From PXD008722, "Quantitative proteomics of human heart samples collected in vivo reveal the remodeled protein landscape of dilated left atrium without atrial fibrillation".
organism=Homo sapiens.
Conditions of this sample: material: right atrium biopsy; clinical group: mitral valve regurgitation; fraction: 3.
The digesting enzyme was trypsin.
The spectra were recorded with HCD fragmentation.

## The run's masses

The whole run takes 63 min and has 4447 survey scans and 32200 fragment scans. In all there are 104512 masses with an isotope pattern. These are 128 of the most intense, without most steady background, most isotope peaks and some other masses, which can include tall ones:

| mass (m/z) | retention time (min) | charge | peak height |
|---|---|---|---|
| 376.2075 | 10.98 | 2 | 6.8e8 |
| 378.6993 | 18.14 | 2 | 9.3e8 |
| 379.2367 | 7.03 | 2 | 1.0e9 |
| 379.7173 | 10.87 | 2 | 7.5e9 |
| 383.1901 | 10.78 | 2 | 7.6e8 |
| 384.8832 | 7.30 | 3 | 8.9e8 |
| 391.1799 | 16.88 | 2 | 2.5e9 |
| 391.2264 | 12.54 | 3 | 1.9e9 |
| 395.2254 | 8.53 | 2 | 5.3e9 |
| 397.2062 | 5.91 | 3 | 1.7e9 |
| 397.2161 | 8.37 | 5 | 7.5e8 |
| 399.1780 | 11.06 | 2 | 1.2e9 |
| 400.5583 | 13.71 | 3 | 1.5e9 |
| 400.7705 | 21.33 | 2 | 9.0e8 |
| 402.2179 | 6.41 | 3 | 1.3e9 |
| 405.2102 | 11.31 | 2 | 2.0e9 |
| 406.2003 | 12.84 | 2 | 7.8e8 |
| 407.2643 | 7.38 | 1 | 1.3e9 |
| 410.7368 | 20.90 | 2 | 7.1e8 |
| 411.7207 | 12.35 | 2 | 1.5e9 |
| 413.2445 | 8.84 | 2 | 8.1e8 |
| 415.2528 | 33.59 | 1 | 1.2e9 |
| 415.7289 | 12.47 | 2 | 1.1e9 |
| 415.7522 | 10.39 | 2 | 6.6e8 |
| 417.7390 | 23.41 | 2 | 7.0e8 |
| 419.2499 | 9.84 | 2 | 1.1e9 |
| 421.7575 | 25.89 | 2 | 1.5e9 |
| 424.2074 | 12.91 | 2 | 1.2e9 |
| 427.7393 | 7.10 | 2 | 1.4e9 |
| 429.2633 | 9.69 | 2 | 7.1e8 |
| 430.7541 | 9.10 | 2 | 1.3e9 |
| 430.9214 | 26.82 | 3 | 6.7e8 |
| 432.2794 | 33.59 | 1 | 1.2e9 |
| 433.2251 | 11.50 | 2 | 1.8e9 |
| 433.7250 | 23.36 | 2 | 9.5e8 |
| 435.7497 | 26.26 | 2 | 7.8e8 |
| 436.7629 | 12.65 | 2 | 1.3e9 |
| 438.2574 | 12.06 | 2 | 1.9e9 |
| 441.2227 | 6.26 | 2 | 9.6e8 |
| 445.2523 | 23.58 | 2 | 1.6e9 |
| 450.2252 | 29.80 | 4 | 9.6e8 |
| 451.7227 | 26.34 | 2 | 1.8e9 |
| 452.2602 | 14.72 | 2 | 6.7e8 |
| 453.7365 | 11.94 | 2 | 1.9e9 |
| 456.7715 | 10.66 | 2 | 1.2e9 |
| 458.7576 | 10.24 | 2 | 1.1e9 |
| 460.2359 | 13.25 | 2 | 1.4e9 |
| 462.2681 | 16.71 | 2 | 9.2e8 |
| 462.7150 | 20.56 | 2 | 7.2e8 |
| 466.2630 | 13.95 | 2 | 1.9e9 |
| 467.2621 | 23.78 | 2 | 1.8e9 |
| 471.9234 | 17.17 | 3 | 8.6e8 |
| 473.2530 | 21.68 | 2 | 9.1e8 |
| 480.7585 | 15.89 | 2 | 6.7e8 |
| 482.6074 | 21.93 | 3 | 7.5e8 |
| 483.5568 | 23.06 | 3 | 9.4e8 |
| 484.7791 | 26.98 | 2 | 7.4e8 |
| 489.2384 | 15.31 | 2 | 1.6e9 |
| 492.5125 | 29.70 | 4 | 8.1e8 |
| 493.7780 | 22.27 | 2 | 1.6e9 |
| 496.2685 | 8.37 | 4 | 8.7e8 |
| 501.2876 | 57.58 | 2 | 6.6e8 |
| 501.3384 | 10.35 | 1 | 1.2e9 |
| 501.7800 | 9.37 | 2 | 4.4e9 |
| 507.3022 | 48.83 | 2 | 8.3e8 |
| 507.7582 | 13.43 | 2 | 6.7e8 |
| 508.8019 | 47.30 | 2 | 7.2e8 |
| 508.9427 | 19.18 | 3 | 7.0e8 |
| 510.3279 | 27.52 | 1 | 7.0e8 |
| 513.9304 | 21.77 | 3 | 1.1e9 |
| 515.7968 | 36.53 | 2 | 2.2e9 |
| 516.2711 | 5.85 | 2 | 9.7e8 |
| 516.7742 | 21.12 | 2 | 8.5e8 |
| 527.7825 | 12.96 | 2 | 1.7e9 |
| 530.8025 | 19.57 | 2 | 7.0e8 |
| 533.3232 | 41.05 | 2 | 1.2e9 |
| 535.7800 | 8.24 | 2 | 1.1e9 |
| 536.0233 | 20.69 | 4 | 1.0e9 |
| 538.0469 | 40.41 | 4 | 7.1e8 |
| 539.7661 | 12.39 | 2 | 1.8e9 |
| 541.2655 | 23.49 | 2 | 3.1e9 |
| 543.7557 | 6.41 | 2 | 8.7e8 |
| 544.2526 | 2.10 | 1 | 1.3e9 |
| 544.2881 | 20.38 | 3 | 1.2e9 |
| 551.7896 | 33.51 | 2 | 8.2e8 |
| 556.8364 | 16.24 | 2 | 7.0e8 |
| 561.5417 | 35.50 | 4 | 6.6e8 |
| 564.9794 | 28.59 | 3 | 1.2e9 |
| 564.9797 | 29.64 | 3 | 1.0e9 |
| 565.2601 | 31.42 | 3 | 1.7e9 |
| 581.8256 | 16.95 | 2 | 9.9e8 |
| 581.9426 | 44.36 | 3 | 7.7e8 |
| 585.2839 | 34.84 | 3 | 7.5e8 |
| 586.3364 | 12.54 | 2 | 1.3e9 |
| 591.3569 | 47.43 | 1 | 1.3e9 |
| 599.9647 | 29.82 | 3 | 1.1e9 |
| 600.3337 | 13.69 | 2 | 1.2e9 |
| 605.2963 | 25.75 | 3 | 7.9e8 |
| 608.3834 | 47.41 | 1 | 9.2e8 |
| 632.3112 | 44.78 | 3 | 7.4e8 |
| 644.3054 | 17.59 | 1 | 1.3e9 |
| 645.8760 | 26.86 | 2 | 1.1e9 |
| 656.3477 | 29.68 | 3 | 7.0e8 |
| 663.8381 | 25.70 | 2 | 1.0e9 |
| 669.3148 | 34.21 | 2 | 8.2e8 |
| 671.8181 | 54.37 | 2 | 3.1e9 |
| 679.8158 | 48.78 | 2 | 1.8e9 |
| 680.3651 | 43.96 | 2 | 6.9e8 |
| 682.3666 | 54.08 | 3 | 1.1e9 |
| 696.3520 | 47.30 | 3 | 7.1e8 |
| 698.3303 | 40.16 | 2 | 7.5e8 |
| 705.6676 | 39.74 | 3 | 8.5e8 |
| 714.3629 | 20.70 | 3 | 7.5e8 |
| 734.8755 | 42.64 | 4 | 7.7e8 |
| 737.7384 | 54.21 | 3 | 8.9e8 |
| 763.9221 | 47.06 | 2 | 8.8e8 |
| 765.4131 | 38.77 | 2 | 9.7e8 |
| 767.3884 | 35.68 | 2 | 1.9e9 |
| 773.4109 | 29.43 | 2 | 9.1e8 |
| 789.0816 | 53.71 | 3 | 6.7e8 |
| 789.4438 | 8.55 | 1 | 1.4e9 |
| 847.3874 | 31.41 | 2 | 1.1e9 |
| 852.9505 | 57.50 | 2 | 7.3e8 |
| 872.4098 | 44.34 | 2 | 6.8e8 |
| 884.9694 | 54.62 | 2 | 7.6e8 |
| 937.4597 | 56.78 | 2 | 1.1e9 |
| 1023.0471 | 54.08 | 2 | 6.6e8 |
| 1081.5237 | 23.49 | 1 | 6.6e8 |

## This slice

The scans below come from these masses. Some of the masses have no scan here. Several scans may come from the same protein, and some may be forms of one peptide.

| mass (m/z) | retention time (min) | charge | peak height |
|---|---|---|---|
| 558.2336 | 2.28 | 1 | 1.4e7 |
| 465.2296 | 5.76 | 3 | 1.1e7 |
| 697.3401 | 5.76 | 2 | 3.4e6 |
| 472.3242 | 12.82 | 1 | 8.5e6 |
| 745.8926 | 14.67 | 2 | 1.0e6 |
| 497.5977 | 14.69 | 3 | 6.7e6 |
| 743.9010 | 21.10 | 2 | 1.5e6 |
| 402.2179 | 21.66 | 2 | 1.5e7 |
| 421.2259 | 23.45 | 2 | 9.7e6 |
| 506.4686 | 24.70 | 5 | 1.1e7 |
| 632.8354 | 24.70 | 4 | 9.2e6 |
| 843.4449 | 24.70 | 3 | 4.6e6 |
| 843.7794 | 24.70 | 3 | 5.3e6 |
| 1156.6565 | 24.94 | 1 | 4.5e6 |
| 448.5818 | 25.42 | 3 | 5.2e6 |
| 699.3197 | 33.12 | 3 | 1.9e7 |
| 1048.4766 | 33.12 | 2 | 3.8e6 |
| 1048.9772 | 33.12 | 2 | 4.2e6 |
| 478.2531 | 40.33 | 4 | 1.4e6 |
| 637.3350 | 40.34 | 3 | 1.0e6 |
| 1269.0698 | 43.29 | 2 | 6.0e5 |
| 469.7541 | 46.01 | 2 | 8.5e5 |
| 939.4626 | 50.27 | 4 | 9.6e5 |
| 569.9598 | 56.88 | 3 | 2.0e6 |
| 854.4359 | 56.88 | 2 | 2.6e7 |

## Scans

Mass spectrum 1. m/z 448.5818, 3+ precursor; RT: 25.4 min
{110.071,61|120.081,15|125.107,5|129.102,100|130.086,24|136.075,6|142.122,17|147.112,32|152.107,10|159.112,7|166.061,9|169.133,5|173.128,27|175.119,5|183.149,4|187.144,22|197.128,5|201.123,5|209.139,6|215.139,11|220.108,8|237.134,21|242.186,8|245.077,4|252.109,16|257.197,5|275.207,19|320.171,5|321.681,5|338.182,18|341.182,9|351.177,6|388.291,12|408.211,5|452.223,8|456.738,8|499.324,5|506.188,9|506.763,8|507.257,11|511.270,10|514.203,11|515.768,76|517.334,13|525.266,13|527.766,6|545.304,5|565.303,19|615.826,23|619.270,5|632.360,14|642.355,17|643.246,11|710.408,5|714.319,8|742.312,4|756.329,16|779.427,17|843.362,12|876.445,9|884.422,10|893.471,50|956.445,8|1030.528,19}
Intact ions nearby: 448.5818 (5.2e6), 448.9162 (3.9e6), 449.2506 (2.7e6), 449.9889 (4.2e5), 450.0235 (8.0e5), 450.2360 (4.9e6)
Sequence: LTVHNFDELKK
Certainty: 0.99
Labelled peaks:
y1 +K	147.112
y2 +K	275.207
y3 +L	388.291
y4 +E	517.334
y5 +D	632.360
y6 +F	779.427
y7 +N	893.471
y8 +H	1030.528
y8^2	515.768
y10^2 +TV	615.826
b2 +LT	215.139
b5 +VHN	565.303
b8 +FDE	956.445
y1-18	129.102
y1-17	130.086
y2-18	257.197
y4-18	499.324
y7-17	876.445
y8-18^2	506.763
y8-17^2	507.257
b2-18	197.128
a2	187.144
internal TV-28	173.128
internal TV	201.123
internal VH-28	209.139
internal VH	237.134
internal LK	242.186
internal DE	245.077
internal HN	252.109
internal TVH-18	320.171
internal TVH	338.182
internal VHN	351.177
internal TVHN	452.223
internal NFDE	506.188
internal HNFD	514.203
imm(H)	110.071
imm(F)	120.081

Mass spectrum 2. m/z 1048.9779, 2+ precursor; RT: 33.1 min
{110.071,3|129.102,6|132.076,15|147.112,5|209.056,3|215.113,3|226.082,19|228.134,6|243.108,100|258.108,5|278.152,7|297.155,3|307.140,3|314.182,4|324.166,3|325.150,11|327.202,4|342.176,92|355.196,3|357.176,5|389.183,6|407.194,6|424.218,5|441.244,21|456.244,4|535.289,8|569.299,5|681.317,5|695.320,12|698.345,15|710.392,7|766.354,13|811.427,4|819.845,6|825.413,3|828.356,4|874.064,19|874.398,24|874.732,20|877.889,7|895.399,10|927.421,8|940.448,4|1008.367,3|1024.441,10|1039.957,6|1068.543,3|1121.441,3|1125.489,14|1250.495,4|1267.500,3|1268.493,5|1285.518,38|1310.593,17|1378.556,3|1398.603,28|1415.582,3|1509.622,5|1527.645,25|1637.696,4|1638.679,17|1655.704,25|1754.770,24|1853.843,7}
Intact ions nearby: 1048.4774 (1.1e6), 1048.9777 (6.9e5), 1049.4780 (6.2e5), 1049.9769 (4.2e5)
Sequence: NQVVQEIC(cam)TEEAC(cam)KEMK at M+1
Certainty: 0.99
Labelled peaks:
y1 +K	147.112
y2 +M	278.152
y3 +E	407.194
y4 +K	535.289
y5 +C(cam)	695.320
y6 +A	766.354
y7 +E	895.399
y8 +E	1024.441
y9 +T	1125.489
y10 +C(cam)	1285.518
y11 +I	1398.603
y12 +E	1527.645
y13 +Q	1655.704
y13^2	828.356
y14 +V	1754.770
y14^2	877.889
y15 +V	1853.843
y15^2	927.421
b2 +NQ	243.108
b3 +V	342.176
b4 +V	441.244
b5 +Q	569.299
b6 +E	698.345
b7 +I	811.427
y1-18	129.102
y3-18	389.183
y10-18	1267.500
y10-17	1268.493
y12-18	1509.622
y13-18	1637.696
y13-17	1638.679
y13-17^2	819.845
b2-17	226.082
b3-18	324.166
b3-17	325.150
b4-17	424.218
b6-17	681.317
a2	215.113
a3	314.182
prec-17^2	1039.957
internal QV	228.134
internal QE	258.108
internal QVV	327.202
internal VQE	357.176
internal VVQE	456.244

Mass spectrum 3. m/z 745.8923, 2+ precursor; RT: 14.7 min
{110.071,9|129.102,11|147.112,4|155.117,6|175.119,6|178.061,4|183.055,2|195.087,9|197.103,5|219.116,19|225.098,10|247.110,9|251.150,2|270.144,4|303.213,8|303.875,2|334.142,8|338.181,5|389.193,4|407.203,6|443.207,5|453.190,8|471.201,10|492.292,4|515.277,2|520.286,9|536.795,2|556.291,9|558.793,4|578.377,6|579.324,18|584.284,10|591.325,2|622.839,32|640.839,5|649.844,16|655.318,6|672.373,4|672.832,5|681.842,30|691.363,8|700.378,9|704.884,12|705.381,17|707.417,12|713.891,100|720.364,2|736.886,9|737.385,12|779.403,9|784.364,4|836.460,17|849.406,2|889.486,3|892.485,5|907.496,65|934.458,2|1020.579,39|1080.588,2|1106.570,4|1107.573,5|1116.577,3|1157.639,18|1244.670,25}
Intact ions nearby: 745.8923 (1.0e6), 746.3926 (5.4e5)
Sequence: M(ox)VSHLAEEFKRK
Certainty: 0.99
Labelled peaks:
y1 +K	147.112
y2 +R	303.213
y4 +FK	578.377
y5 +E	707.417
y6 +E	836.460
y7 +A	907.496
y8 +L	1020.579
y9 +H	1157.639
y9^2	579.324
y10 +S	1244.670
y10^2	622.839
y11^2 +V	672.373
b2 +M(ox)V	247.110
b3 +S	334.142
b4 +H	471.201
b5 +L	584.284
b6 +A	655.318
b7 +E	784.364
b11^2	672.832
y1-18	129.102
y7-18	889.486
b3-64	270.144
b4-64	407.203
b4-18	453.190
b5-64	520.286
b6-64	591.325
b7-64	720.364
b8-64	849.406
a2	219.116
a4	443.207
a5	556.291
prec-64^2	713.891
prec-18^2	736.886
prec-17^2	737.385
internal SH-28	197.103
internal SH	225.098
internal HL	251.150
internal SHL	338.181
imm(H)	110.071

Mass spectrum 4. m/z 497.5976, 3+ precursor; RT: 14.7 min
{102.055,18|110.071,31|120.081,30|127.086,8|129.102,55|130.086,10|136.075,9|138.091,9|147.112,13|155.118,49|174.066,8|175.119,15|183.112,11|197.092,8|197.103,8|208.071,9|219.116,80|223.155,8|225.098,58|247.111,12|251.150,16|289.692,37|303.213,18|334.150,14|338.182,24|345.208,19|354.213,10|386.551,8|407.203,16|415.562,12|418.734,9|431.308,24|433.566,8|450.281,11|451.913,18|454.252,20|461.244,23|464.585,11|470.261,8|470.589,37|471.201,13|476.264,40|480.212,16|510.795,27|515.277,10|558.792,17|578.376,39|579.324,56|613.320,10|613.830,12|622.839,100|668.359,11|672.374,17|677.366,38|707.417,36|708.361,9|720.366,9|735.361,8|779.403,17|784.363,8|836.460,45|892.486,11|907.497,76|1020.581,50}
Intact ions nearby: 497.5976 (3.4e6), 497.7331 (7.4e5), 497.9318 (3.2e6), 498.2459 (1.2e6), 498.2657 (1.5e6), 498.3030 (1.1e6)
Same neutral mass as scan 3, at another charge and at about the same time. The peaks in common include scan 3's y4, y5, y6, y7, y8, y9^2, y10^2 and y11^2.
Sequence: M(ox)VSHLAEEFKRK
Certainty: 0.99
Labelled peaks:
y1 +K	147.112
y2 +R	303.213
y3 +K	431.308
y4 +F	578.376
y4^2	289.692
y5 +E	707.417
y5^2	354.213
y6 +E	836.460
y6^2	418.734
y7 +A	907.497
y7^2	454.252
y8 +L	1020.581
y8^2	510.795
y9^2 +H	579.324
y9^3	386.551
y10^2 +S	622.839
y10^3	415.562
y11^2 +V	672.374
b2 +M(ox)V	247.111
b4 +SH	471.201
b7 +LAE	784.363
y1-18	129.102
y1-17	130.086
y5-18^2	345.208
y10-18^2	613.830
b2-64	183.112
b4-64	407.203
b7-64	720.366
a2	219.116
prec-64^3	476.264
internal SH-28	197.103
internal HL-28	223.155
internal SH	225.098
internal HL	251.150
internal SHL	338.182
imm(E)	102.055
imm(H)	110.071
imm(F)	120.081

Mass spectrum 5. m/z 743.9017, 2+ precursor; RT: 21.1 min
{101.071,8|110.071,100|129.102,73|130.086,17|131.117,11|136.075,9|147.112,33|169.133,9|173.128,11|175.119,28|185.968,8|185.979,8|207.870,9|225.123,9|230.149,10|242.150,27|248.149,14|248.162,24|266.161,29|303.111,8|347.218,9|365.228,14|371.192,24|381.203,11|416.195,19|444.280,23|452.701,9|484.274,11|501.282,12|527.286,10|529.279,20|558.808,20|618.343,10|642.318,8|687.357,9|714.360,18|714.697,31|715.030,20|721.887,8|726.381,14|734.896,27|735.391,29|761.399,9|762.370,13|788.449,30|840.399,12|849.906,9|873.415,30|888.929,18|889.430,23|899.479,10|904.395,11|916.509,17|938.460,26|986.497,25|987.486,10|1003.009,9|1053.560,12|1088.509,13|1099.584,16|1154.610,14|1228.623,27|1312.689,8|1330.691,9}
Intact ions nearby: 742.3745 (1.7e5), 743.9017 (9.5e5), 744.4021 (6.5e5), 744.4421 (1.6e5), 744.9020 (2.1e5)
Sequence: LQELLESNRQTR
Certainty: 0.90
Labelled peaks:
y1 +R	175.119
y6	761.399
y6^2	381.203
y9^2 +LLE	558.808
y11^2 +QE	687.357
b2 +LQ	242.150
b3 +E	371.192
b4 +L	484.274
b11	1312.689
y7-17	873.415
y8-17	986.497
y9-17	1099.584
y10-17	1228.623
b2-17	225.123
prec-18^2	734.896
prec-17^2	735.391
imm(Q)	101.071

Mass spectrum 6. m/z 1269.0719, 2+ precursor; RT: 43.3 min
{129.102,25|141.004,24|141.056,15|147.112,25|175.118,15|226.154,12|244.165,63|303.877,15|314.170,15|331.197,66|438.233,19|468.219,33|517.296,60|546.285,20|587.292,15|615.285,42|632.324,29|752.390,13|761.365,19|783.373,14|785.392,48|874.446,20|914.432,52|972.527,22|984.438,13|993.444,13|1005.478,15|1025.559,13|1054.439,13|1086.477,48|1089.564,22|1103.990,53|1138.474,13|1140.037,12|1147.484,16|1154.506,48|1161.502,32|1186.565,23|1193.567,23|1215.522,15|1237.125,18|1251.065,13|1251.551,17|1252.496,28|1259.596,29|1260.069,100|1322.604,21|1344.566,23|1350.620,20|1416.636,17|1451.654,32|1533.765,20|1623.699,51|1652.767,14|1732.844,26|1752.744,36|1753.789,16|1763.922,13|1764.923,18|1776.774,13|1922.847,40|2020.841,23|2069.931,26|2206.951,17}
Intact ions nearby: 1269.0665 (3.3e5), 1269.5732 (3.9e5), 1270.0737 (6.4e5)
Sequence: SKDHFGLEGDEESTMLEDSVSPK
Certainty: 0.99
Labelled peaks:
y1 +K	147.112
y2 +P	244.165
y3 +S	331.197
y5 +SV	517.296
y6 +D	632.324
y7 +E	761.365
y8 +L	874.446
y11 +STM	1193.567
y12 +E	1322.604
y13 +E	1451.654
y15 +GD	1623.699
y16 +E	1752.744
y18 +GL	1922.847
y19 +F	2069.931
y21^2 +DH	1161.502
b4	468.219
b5 +F	615.285
b7 +GL	785.392
b8 +E	914.432
b10 +GD	1086.477
b11 +E	1215.522
b12 +E	1344.566
b16	1776.774
b18 +ED	2020.841
b19^2 +S	1054.439
b20 +V	2206.951
b21^2 +S	1147.484
y1-18	129.102
y2-18	226.154
y3-17	314.170
b21-18^2	1138.474
a5	587.292
prec-18^2	1260.069

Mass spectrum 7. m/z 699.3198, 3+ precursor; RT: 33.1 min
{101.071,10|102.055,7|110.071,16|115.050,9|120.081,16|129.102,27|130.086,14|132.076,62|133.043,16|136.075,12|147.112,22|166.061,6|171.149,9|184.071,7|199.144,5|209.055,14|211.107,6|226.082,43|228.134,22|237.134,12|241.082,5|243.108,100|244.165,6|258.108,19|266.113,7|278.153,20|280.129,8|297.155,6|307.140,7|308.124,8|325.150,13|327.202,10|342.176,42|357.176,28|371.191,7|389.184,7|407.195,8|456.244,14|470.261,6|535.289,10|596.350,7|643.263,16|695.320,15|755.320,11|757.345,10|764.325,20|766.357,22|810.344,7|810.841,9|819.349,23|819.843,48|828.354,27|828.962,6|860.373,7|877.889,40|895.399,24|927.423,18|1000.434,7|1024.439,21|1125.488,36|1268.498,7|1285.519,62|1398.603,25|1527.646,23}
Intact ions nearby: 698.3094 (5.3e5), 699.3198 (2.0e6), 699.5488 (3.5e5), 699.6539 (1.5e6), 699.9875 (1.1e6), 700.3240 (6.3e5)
Sequence: NQVVQEIC(cam)TEEAC(cam)KEMK
Certainty: 0.99
Labelled peaks:
y1 +K	147.112
y2 +M	278.153
y3 +E	407.195
y4 +K	535.289
y5 +C(cam)	695.320
y6 +A	766.357
y7 +E	895.399
y8 +E	1024.439
y9 +T	1125.488
y10 +C(cam)	1285.519
y10^2	643.263
y11 +I	1398.603
y12 +E	1527.646
y12^2	764.325
y13^2 +Q	828.354
y14^2 +V	877.889
y15^2 +V	927.423
b2 +NQ	243.108
b3 +V	342.176
y1-18	129.102
y1-17	130.086
y3-18	389.184
y10-17	1268.498
y12-18^2	755.320
y13-18^2	819.349
y13-17^2	819.843
b2-17	226.082
b3-17	325.150
internal VV-28	171.149
internal VV	199.144
internal QV	228.134
internal QE	258.108
internal QVV	327.202
internal VQE	357.176
internal QEI	371.191
internal VVQE	456.244
internal VQEI	470.261
imm(Q)	101.071
imm(E)	102.055
imm(C(cam))	133.043

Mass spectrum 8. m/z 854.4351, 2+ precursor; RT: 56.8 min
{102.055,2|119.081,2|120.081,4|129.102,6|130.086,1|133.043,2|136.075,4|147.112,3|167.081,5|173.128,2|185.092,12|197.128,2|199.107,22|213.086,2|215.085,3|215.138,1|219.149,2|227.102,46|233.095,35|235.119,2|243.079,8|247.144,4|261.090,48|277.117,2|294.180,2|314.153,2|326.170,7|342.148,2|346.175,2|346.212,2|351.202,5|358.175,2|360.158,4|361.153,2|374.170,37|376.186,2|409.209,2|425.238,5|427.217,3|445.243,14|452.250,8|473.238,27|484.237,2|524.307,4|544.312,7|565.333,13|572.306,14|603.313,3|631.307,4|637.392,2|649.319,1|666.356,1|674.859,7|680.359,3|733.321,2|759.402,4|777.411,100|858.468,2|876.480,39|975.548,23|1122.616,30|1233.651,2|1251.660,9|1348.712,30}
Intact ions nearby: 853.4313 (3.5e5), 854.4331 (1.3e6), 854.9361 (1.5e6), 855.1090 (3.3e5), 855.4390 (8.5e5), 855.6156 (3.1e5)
Sequence: EMVPEFVVPDLTGFK
Certainty: 0.99
Labelled peaks:
y1 +K	147.112
y2 +F	294.180
y3 +G	351.202
y4 +T	452.250
y5 +L	565.333
y6 +D	680.359
y7 +P	777.411
y8 +V	876.480
y9 +V	975.548
y10 +F	1122.616
y11 +E	1251.660
y12 +P	1348.712
y12^2	674.859
b2 +EM	261.090
b3 +V	360.158
b6 +PEF	733.321
y1-18	129.102
y1-17	130.086
y7-18	759.402
y8-18	858.468
y11-18	1233.651
b2-18	243.079
b3-18	342.148
a1	102.055
a2	233.095
internal PD-28	185.092
internal VP	197.128
internal PE-28	199.107
internal PD	213.086
internal LT	215.138
internal FV-28	219.149
internal PE	227.102
internal FV	247.144
internal EF	277.117
internal VPE	326.170
internal FVV	346.212
internal EFV-18	358.175
internal PEF	374.170
internal EFV	376.186
internal VPDL	425.238
internal PDLT	427.217
internal VPEF	473.238
internal PDLTG	484.237
internal PEFVV	572.306
internal PDLTGF	631.307
imm(F)	120.081

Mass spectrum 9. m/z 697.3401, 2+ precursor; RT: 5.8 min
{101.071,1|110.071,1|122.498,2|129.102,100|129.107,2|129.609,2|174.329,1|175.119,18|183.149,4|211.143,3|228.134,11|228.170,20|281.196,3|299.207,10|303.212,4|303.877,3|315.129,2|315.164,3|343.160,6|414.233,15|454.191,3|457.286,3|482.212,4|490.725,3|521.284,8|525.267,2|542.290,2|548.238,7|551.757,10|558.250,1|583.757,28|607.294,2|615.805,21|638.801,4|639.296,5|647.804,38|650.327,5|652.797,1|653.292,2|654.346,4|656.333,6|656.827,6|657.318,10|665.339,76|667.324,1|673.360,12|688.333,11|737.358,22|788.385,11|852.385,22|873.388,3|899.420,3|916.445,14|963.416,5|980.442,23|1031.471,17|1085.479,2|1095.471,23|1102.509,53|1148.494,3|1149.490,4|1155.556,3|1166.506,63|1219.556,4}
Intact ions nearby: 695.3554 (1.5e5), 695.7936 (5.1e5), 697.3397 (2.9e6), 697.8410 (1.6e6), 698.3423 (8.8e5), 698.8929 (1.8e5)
Sequence: VKADQDSEAM(ox)KR
Certainty: 0.99
Labelled peaks:
y1 +R	175.119
y2 +K	303.212
y4 +AM(ox)	521.284
y5 +E	650.327
y6 +S	737.358
y7 +D	852.385
y8 +Q	980.442
y8^2	490.725
y9 +D	1095.471
y9^2	548.238
y10 +A	1166.506
y10^2	583.757
y11^2 +K	647.804
b2 +VK	228.170
b3 +A	299.207
b4 +D	414.233
b5 +Q	542.290
b6 +D	657.318
b8 +SE	873.388
b11 +AM(ox)K	1219.556
y4-64	457.286
y6-64	673.360
y7-64	788.385
y8-64	916.445
y8-17	963.416
y8-17^2	482.212
y9-64	1031.471
y10-64	1102.509
y10-18	1148.494
y10-17	1149.490
y10-64^2	551.757
y11-64^2	615.805
y11-18^2	638.801
y11-17^2	639.296
b2-17	211.143
b3-18	281.196
b5-17	525.267
b11-64	1155.556
prec-64^2	665.339
prec-18^2	688.333
internal ADQ	315.129
internal KAD	315.164
imm(Q)	101.071

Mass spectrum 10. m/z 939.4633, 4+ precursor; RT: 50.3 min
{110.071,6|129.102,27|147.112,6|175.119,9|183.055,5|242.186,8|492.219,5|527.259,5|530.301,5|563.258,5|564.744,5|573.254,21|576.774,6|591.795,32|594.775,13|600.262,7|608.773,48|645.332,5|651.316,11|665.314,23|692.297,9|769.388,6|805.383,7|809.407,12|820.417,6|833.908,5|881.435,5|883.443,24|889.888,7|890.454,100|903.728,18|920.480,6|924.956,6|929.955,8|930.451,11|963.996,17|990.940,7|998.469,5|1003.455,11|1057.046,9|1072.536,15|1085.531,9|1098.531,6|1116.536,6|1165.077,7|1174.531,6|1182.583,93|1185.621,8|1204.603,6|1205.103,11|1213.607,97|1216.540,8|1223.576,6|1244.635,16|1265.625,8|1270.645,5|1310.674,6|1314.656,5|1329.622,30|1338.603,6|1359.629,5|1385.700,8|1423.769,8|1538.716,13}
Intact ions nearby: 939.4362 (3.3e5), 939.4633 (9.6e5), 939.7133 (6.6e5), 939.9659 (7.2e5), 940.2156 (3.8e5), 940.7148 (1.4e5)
Sequence: KHNLFEDNM(ox)ALPSESVSSLTDLKPPTGSNQASPAR
Certainty: 0.90
Labelled peaks:
y1 +R	175.119
y11	1085.531
y12 +P	1182.583
y12^2	591.795
y13 +K	1310.674
y14 +L	1423.769
y16^2 +TD	820.417
y18^2 +SL	920.480
y19^2 +S	963.996
y21^2 +SV	1057.046
y23^2 +SE	1165.077
y24^2 +P	1213.607
y24^3	809.407
b8	998.469
b9^2 +M(ox)	573.254
b10 +A	1216.540
b10^2	608.773
b11 +L	1329.622
b11^2	665.314
y24-18^2	1204.603
y24-17^2	1205.103
b9-17^2	564.744
b10-17^2	600.262
b11-64	1265.625
internal LK	242.186
imm(H)	110.071

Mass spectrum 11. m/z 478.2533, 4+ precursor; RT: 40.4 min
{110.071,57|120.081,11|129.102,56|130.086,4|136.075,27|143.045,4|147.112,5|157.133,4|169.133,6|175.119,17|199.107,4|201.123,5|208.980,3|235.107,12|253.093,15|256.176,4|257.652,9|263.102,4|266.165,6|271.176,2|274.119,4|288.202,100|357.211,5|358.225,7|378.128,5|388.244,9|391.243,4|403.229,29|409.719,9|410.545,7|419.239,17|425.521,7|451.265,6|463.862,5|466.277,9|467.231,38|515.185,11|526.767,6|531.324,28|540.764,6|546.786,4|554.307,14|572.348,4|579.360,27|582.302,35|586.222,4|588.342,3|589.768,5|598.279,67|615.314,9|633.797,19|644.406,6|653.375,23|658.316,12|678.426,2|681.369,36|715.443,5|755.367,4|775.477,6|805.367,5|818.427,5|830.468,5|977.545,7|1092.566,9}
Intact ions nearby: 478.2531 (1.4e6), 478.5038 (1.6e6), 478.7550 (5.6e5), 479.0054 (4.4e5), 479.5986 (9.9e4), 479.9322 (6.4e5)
Sequence: RVYYVHDFDALKDIR
Certainty: 0.99
Labelled peaks:
y1 +R	175.119
y2 +I	288.202
y3 +D	403.229
y4 +K	531.324
y4^2	266.165
y5 +L	644.406
y6 +A	715.443
y6^2	358.225
y7 +D	830.468
y8 +F	977.545
y9 +D	1092.566
y9^2	546.786
y10^2 +H	615.314
y10^3	410.545
b2 +RV	256.176
b3 +Y	419.239
b4 +Y	582.302
b5 +V	681.369
b6 +H	818.427
b6^2	409.719
b7^2 +D	467.231
b8^2 +F	540.764
b9^2 +D	598.279
b10^2 +A	633.797
y2-17	271.176
y4-17^2	257.652
b2-17^2	120.081
b9-17^2	589.768
a3	391.243
a4	554.307
a5	653.375
internal DF-28	235.107
internal HD	253.093
internal DF	263.102
internal LKD	357.211
internal DFD	378.128
internal HDFD	515.185
imm(H)	110.071
imm(Y)	136.075

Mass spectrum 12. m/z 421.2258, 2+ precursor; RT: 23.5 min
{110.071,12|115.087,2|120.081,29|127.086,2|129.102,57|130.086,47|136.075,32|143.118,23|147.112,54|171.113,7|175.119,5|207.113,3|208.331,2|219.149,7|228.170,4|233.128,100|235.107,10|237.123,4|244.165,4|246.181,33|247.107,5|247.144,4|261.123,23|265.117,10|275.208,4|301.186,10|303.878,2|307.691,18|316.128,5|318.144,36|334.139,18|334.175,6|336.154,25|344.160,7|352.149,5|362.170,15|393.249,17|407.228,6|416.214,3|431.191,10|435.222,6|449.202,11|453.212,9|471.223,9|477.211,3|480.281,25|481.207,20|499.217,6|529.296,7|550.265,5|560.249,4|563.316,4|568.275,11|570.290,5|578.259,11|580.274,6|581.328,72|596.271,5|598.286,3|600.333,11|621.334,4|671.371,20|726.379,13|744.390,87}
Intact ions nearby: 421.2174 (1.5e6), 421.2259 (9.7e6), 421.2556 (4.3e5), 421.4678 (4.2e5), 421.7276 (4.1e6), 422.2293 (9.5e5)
Sequence: DVFSFVK
Certainty: 0.95
Labelled peaks:
y1 +K	147.112
y2 +V	246.181
y3 +F	393.249
y4 +S	480.281
b3 +DVF	362.170
b4 +S	449.202
b5 +F	596.271
y1-18	129.102
y1-17	130.086
y2-18	228.170
b3-18	344.160
b4-18	431.191
b5-18	578.259
a3	334.175
a5	568.275
imm(F)	120.081

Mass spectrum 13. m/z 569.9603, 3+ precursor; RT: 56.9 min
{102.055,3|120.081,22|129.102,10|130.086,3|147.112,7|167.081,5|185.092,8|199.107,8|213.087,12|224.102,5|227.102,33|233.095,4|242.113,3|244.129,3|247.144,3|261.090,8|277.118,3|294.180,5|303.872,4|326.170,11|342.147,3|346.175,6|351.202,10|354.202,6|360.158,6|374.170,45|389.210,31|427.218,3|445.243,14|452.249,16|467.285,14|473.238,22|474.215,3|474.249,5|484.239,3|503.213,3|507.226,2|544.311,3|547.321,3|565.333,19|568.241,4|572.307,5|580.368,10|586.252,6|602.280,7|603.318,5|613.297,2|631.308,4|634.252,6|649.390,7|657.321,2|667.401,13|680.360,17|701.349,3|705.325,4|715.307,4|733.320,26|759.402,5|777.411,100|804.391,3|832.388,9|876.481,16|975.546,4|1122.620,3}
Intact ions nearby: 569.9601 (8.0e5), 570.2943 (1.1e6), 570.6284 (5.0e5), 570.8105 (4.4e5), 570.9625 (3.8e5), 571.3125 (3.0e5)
The same neutral mass as scan 8, at another charge and at about the same time. Shared peaks include that scan's y3, y4, y5, y6, y7, y8, y9 and y10.
Sequence: EMVPEFVVPDLTGFK
Certainty: 0.99
Labelled peaks:
y1 +K	147.112
y2 +F	294.180
y3 +G	351.202
y4 +T	452.249
y5 +L	565.333
y6 +D	680.360
y7 +P	777.411
y7^2	389.210
y8 +V	876.481
y9 +V	975.546
y10 +F	1122.620
b2 +EM	261.090
b3 +V	360.158
b5 +PE	586.252
b6 +F	733.320
b7 +V	832.388
y1-18	129.102
y1-17	130.086
y5-18	547.321
y7-18	759.402
b3-18	342.147
b5-18	568.241
b6-18	715.307
a1	102.055
a2	233.095
a6	705.325
a7	804.391
internal PD-28	185.092
internal PE-28	199.107
internal PD	213.087
internal PE	227.102
internal FV	247.144
internal EF	277.118
internal VPE	326.170
internal PEF	374.170
internal PDLT	427.218
internal VPEF	473.238
internal PDLTG	484.239
internal PEFVV	572.307
internal PDLTGF	631.308
imm(F)	120.081

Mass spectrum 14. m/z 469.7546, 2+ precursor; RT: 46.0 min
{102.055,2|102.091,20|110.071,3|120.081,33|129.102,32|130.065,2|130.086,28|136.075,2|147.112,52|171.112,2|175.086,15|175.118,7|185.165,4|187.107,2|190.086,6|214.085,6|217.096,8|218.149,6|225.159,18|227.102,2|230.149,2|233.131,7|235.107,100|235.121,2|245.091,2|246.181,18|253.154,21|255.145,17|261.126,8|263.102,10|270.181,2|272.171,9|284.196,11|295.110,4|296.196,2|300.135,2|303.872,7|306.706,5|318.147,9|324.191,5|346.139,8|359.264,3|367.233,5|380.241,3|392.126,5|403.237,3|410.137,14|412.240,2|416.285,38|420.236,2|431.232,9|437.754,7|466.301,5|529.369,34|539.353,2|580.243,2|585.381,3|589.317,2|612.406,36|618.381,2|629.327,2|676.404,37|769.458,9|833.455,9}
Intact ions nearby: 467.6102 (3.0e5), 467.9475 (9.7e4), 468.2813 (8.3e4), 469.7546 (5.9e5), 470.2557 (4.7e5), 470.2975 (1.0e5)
Sequence: DFM(ox)IGLVK
Certainty: 0.99
Labelled peaks:
y1 +K	147.112
y2 +V	246.181
y3 +L	359.264
y4 +G	416.285
y5 +I	529.369
y6 +M(ox)	676.404
y7^2 +F	412.240
b2 +DF	263.102
b3 +M(ox)	410.137
b5 +IG	580.243
y1-18	129.102
y1-17	130.086
y6-64	612.406
y7-64^2	380.241
b2-18	245.091
b3-64	346.139
b3-18	392.126
b6-64	629.327
a2	235.107
prec-64^2	437.754
internal IG	171.112
internal M(ox)I-28	233.131
internal M(ox)I	261.126
internal GLV	270.181
internal IGL	284.196
internal FM(ox)	295.110
internal M(ox)IG	318.147
internal M(ox)IGL	431.232
imm(F)	120.081

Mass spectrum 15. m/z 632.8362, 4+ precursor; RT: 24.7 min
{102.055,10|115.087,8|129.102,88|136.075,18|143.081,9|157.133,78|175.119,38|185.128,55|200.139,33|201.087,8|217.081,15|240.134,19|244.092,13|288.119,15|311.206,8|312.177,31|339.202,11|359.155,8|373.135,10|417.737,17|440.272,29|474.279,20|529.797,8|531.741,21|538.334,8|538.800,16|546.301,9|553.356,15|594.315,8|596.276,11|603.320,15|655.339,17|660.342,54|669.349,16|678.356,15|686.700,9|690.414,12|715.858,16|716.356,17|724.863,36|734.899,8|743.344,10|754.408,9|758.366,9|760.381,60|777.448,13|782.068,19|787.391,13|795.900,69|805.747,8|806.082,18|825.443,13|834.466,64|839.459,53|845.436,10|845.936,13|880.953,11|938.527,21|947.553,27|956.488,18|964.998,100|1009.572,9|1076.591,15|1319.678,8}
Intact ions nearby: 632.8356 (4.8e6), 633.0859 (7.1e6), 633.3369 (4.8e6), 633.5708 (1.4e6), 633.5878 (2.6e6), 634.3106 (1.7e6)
Sequence: LASEAKPAAVAAENEEIGSHIKHR
Certainty: 0.99
Labelled peaks:
y1 +R	175.119
y2 +H	312.177
y3 +K	440.272
y4 +I	553.356
y5 +H	690.414
y6 +S	777.448
y7 +G	834.466
y7^2	417.737
y8 +I	947.553
y8^2	474.279
y9 +E	1076.591
y9^2	538.800
y10^2 +E	603.320
y11 +N	1319.678
y11^2	660.342
y12^2 +E	724.863
y13^2 +A	760.381
y14^2 +A	795.900
y15^2 +V	845.436
y16^2 +A	880.953
y18^2 +PA	964.998
y22^3	782.068
y23^3 +A	805.747
b2 +LA	185.128
b9	839.459
b10 +V	938.527
b11 +A	1009.572
y9-18^2	529.797
y10-18^2	594.315
y12-18^2	715.858
y12-17^2	716.356
y14-17^2	787.391
y18-17^2	956.488
a2	157.133
internal AA-28	115.087
internal AA	143.081
internal AK	200.139
internal EA	201.087
internal SE	217.081
internal PAA	240.134
internal EN	244.092
internal ASE	288.119
internal PAAV	339.202
internal ASEA	359.155
internal ENE	373.135
imm(E)	102.055
y23^3+i	806.082
y15^2+i	845.936

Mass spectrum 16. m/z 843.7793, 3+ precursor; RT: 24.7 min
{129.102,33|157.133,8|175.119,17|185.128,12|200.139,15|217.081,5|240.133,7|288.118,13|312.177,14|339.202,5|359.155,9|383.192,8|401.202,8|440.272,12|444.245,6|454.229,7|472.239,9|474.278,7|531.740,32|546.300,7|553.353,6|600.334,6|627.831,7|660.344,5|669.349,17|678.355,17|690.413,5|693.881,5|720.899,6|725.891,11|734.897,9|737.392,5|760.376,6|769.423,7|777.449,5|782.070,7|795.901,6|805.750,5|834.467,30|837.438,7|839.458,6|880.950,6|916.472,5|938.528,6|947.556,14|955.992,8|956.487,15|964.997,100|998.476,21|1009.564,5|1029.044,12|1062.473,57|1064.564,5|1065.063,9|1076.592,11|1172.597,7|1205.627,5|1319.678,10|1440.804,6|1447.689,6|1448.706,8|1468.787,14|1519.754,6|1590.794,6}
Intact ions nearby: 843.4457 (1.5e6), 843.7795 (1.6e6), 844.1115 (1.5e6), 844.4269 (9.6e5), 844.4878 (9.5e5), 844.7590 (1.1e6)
Sequence: LASEAKPAAVAAENEEIGSHIKHR at M+1
Certainty: 0.99
Labelled peaks:
y1 +R	175.119
y2 +H	312.177
y3 +K	440.272
y4 +I	553.353
y5 +H	690.413
y6 +S	777.449
y7 +G	834.467
y8 +I	947.556
y8^2	474.278
y9 +E	1076.592
y10 +E	1205.627
y11 +N	1319.678
y11^2	660.344
y12 +E	1448.706
y13 +A	1519.754
y13^2	760.376
y14 +A	1590.794
y14^2	795.901
y16^2 +AV	880.950
y17^2 +A	916.472
y18^2 +P	964.997
y19^2 +K	1029.044
y20^2 +A	1064.564
y22^2 +SE	1172.597
y22^3	782.070
y23^3 +A	805.750
b2 +LA	185.128
b4 +SE	401.202
b5 +A	472.239
b6 +K	600.334
b9 +PAA	839.458
b10 +V	938.528
b11 +A	1009.564
y18-18^2	955.992
y18-17^2	956.487
b4-18	383.192
b5-18	454.229
a2	157.133
a5	444.245
prec-18^3	837.438
internal AK	200.139
internal SE	217.081
internal PAA	240.133
internal ASE	288.118
internal PAAV	339.202
internal ASEA	359.155
y20^2+i	1065.063

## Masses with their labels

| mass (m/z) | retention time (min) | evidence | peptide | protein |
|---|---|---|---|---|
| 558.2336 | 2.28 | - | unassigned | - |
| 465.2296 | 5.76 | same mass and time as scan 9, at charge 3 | VKADQDSEAM(ox)KR | TLN1 |
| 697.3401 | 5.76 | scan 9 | VKADQDSEAM(ox)KR | TLN1 |
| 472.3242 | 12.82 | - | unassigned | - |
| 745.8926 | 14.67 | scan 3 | M(ox)VSHLAEEFKRK | HSPA2 |
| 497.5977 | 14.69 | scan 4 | M(ox)VSHLAEEFKRK | HSPA2 |
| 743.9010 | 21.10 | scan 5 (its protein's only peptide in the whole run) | LQELLESNRQTR | BBLN (rests on one peptide) |
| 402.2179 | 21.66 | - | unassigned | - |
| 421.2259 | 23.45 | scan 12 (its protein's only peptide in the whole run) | DVFSFVK | FRMPD4 (rests on one peptide) |
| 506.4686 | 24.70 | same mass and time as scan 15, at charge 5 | LASEAKPAAVAAENEEIGSHIKHR | TLN1 |
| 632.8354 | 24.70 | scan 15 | LASEAKPAAVAAENEEIGSHIKHR | TLN1 |
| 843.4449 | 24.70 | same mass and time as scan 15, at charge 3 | LASEAKPAAVAAENEEIGSHIKHR | TLN1 |
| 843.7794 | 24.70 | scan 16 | LASEAKPAAVAAENEEIGSHIKHR at M+1 | TLN1 |
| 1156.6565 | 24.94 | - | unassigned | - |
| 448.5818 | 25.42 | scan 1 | LTVHNFDELKK | COL6A6 |
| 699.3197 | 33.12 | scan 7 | NQVVQEIC(cam)TEEAC(cam)KEMK | COL6A6 |
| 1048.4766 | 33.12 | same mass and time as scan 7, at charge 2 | NQVVQEIC(cam)TEEAC(cam)KEMK | COL6A6 |
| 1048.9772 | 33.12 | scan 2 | NQVVQEIC(cam)TEEAC(cam)KEMK at M+1 | COL6A6 |
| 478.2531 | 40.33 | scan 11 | RVYYVHDFDALKDIR | COL6A6 |
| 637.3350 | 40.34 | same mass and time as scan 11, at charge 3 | RVYYVHDFDALKDIR | COL6A6 |
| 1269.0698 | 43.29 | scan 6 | SKDHFGLEGDEESTMLEDSVSPK | TLN1 |
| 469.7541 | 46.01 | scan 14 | DFM(ox)IGLVK | COL6A6 |
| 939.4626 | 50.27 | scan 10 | KHNLFEDNM(ox)ALPSESVSSLTDLKPPTGSNQASPAR | NIBAN1 |
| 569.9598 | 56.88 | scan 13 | EMVPEFVVPDLTGFK | MRPL41 |
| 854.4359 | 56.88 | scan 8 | EMVPEFVVPDLTGFK | MRPL41 |

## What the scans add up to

- Scans 1, 2, 7, 11 and 14: 4 peptides of Collagen alpha-6(VI) chain (COL6A6, A6NMZ7). These scans cover residues 589-620, 830-837 and 1156-1166 of its 2263 residues.
- Scans 6, 9, 15 and 16: 3 peptides of Talin-1 (TLN1, Q9Y490). These scans cover residues 405-427, 1896-1919 and 2444-2455 of its 2541 residues.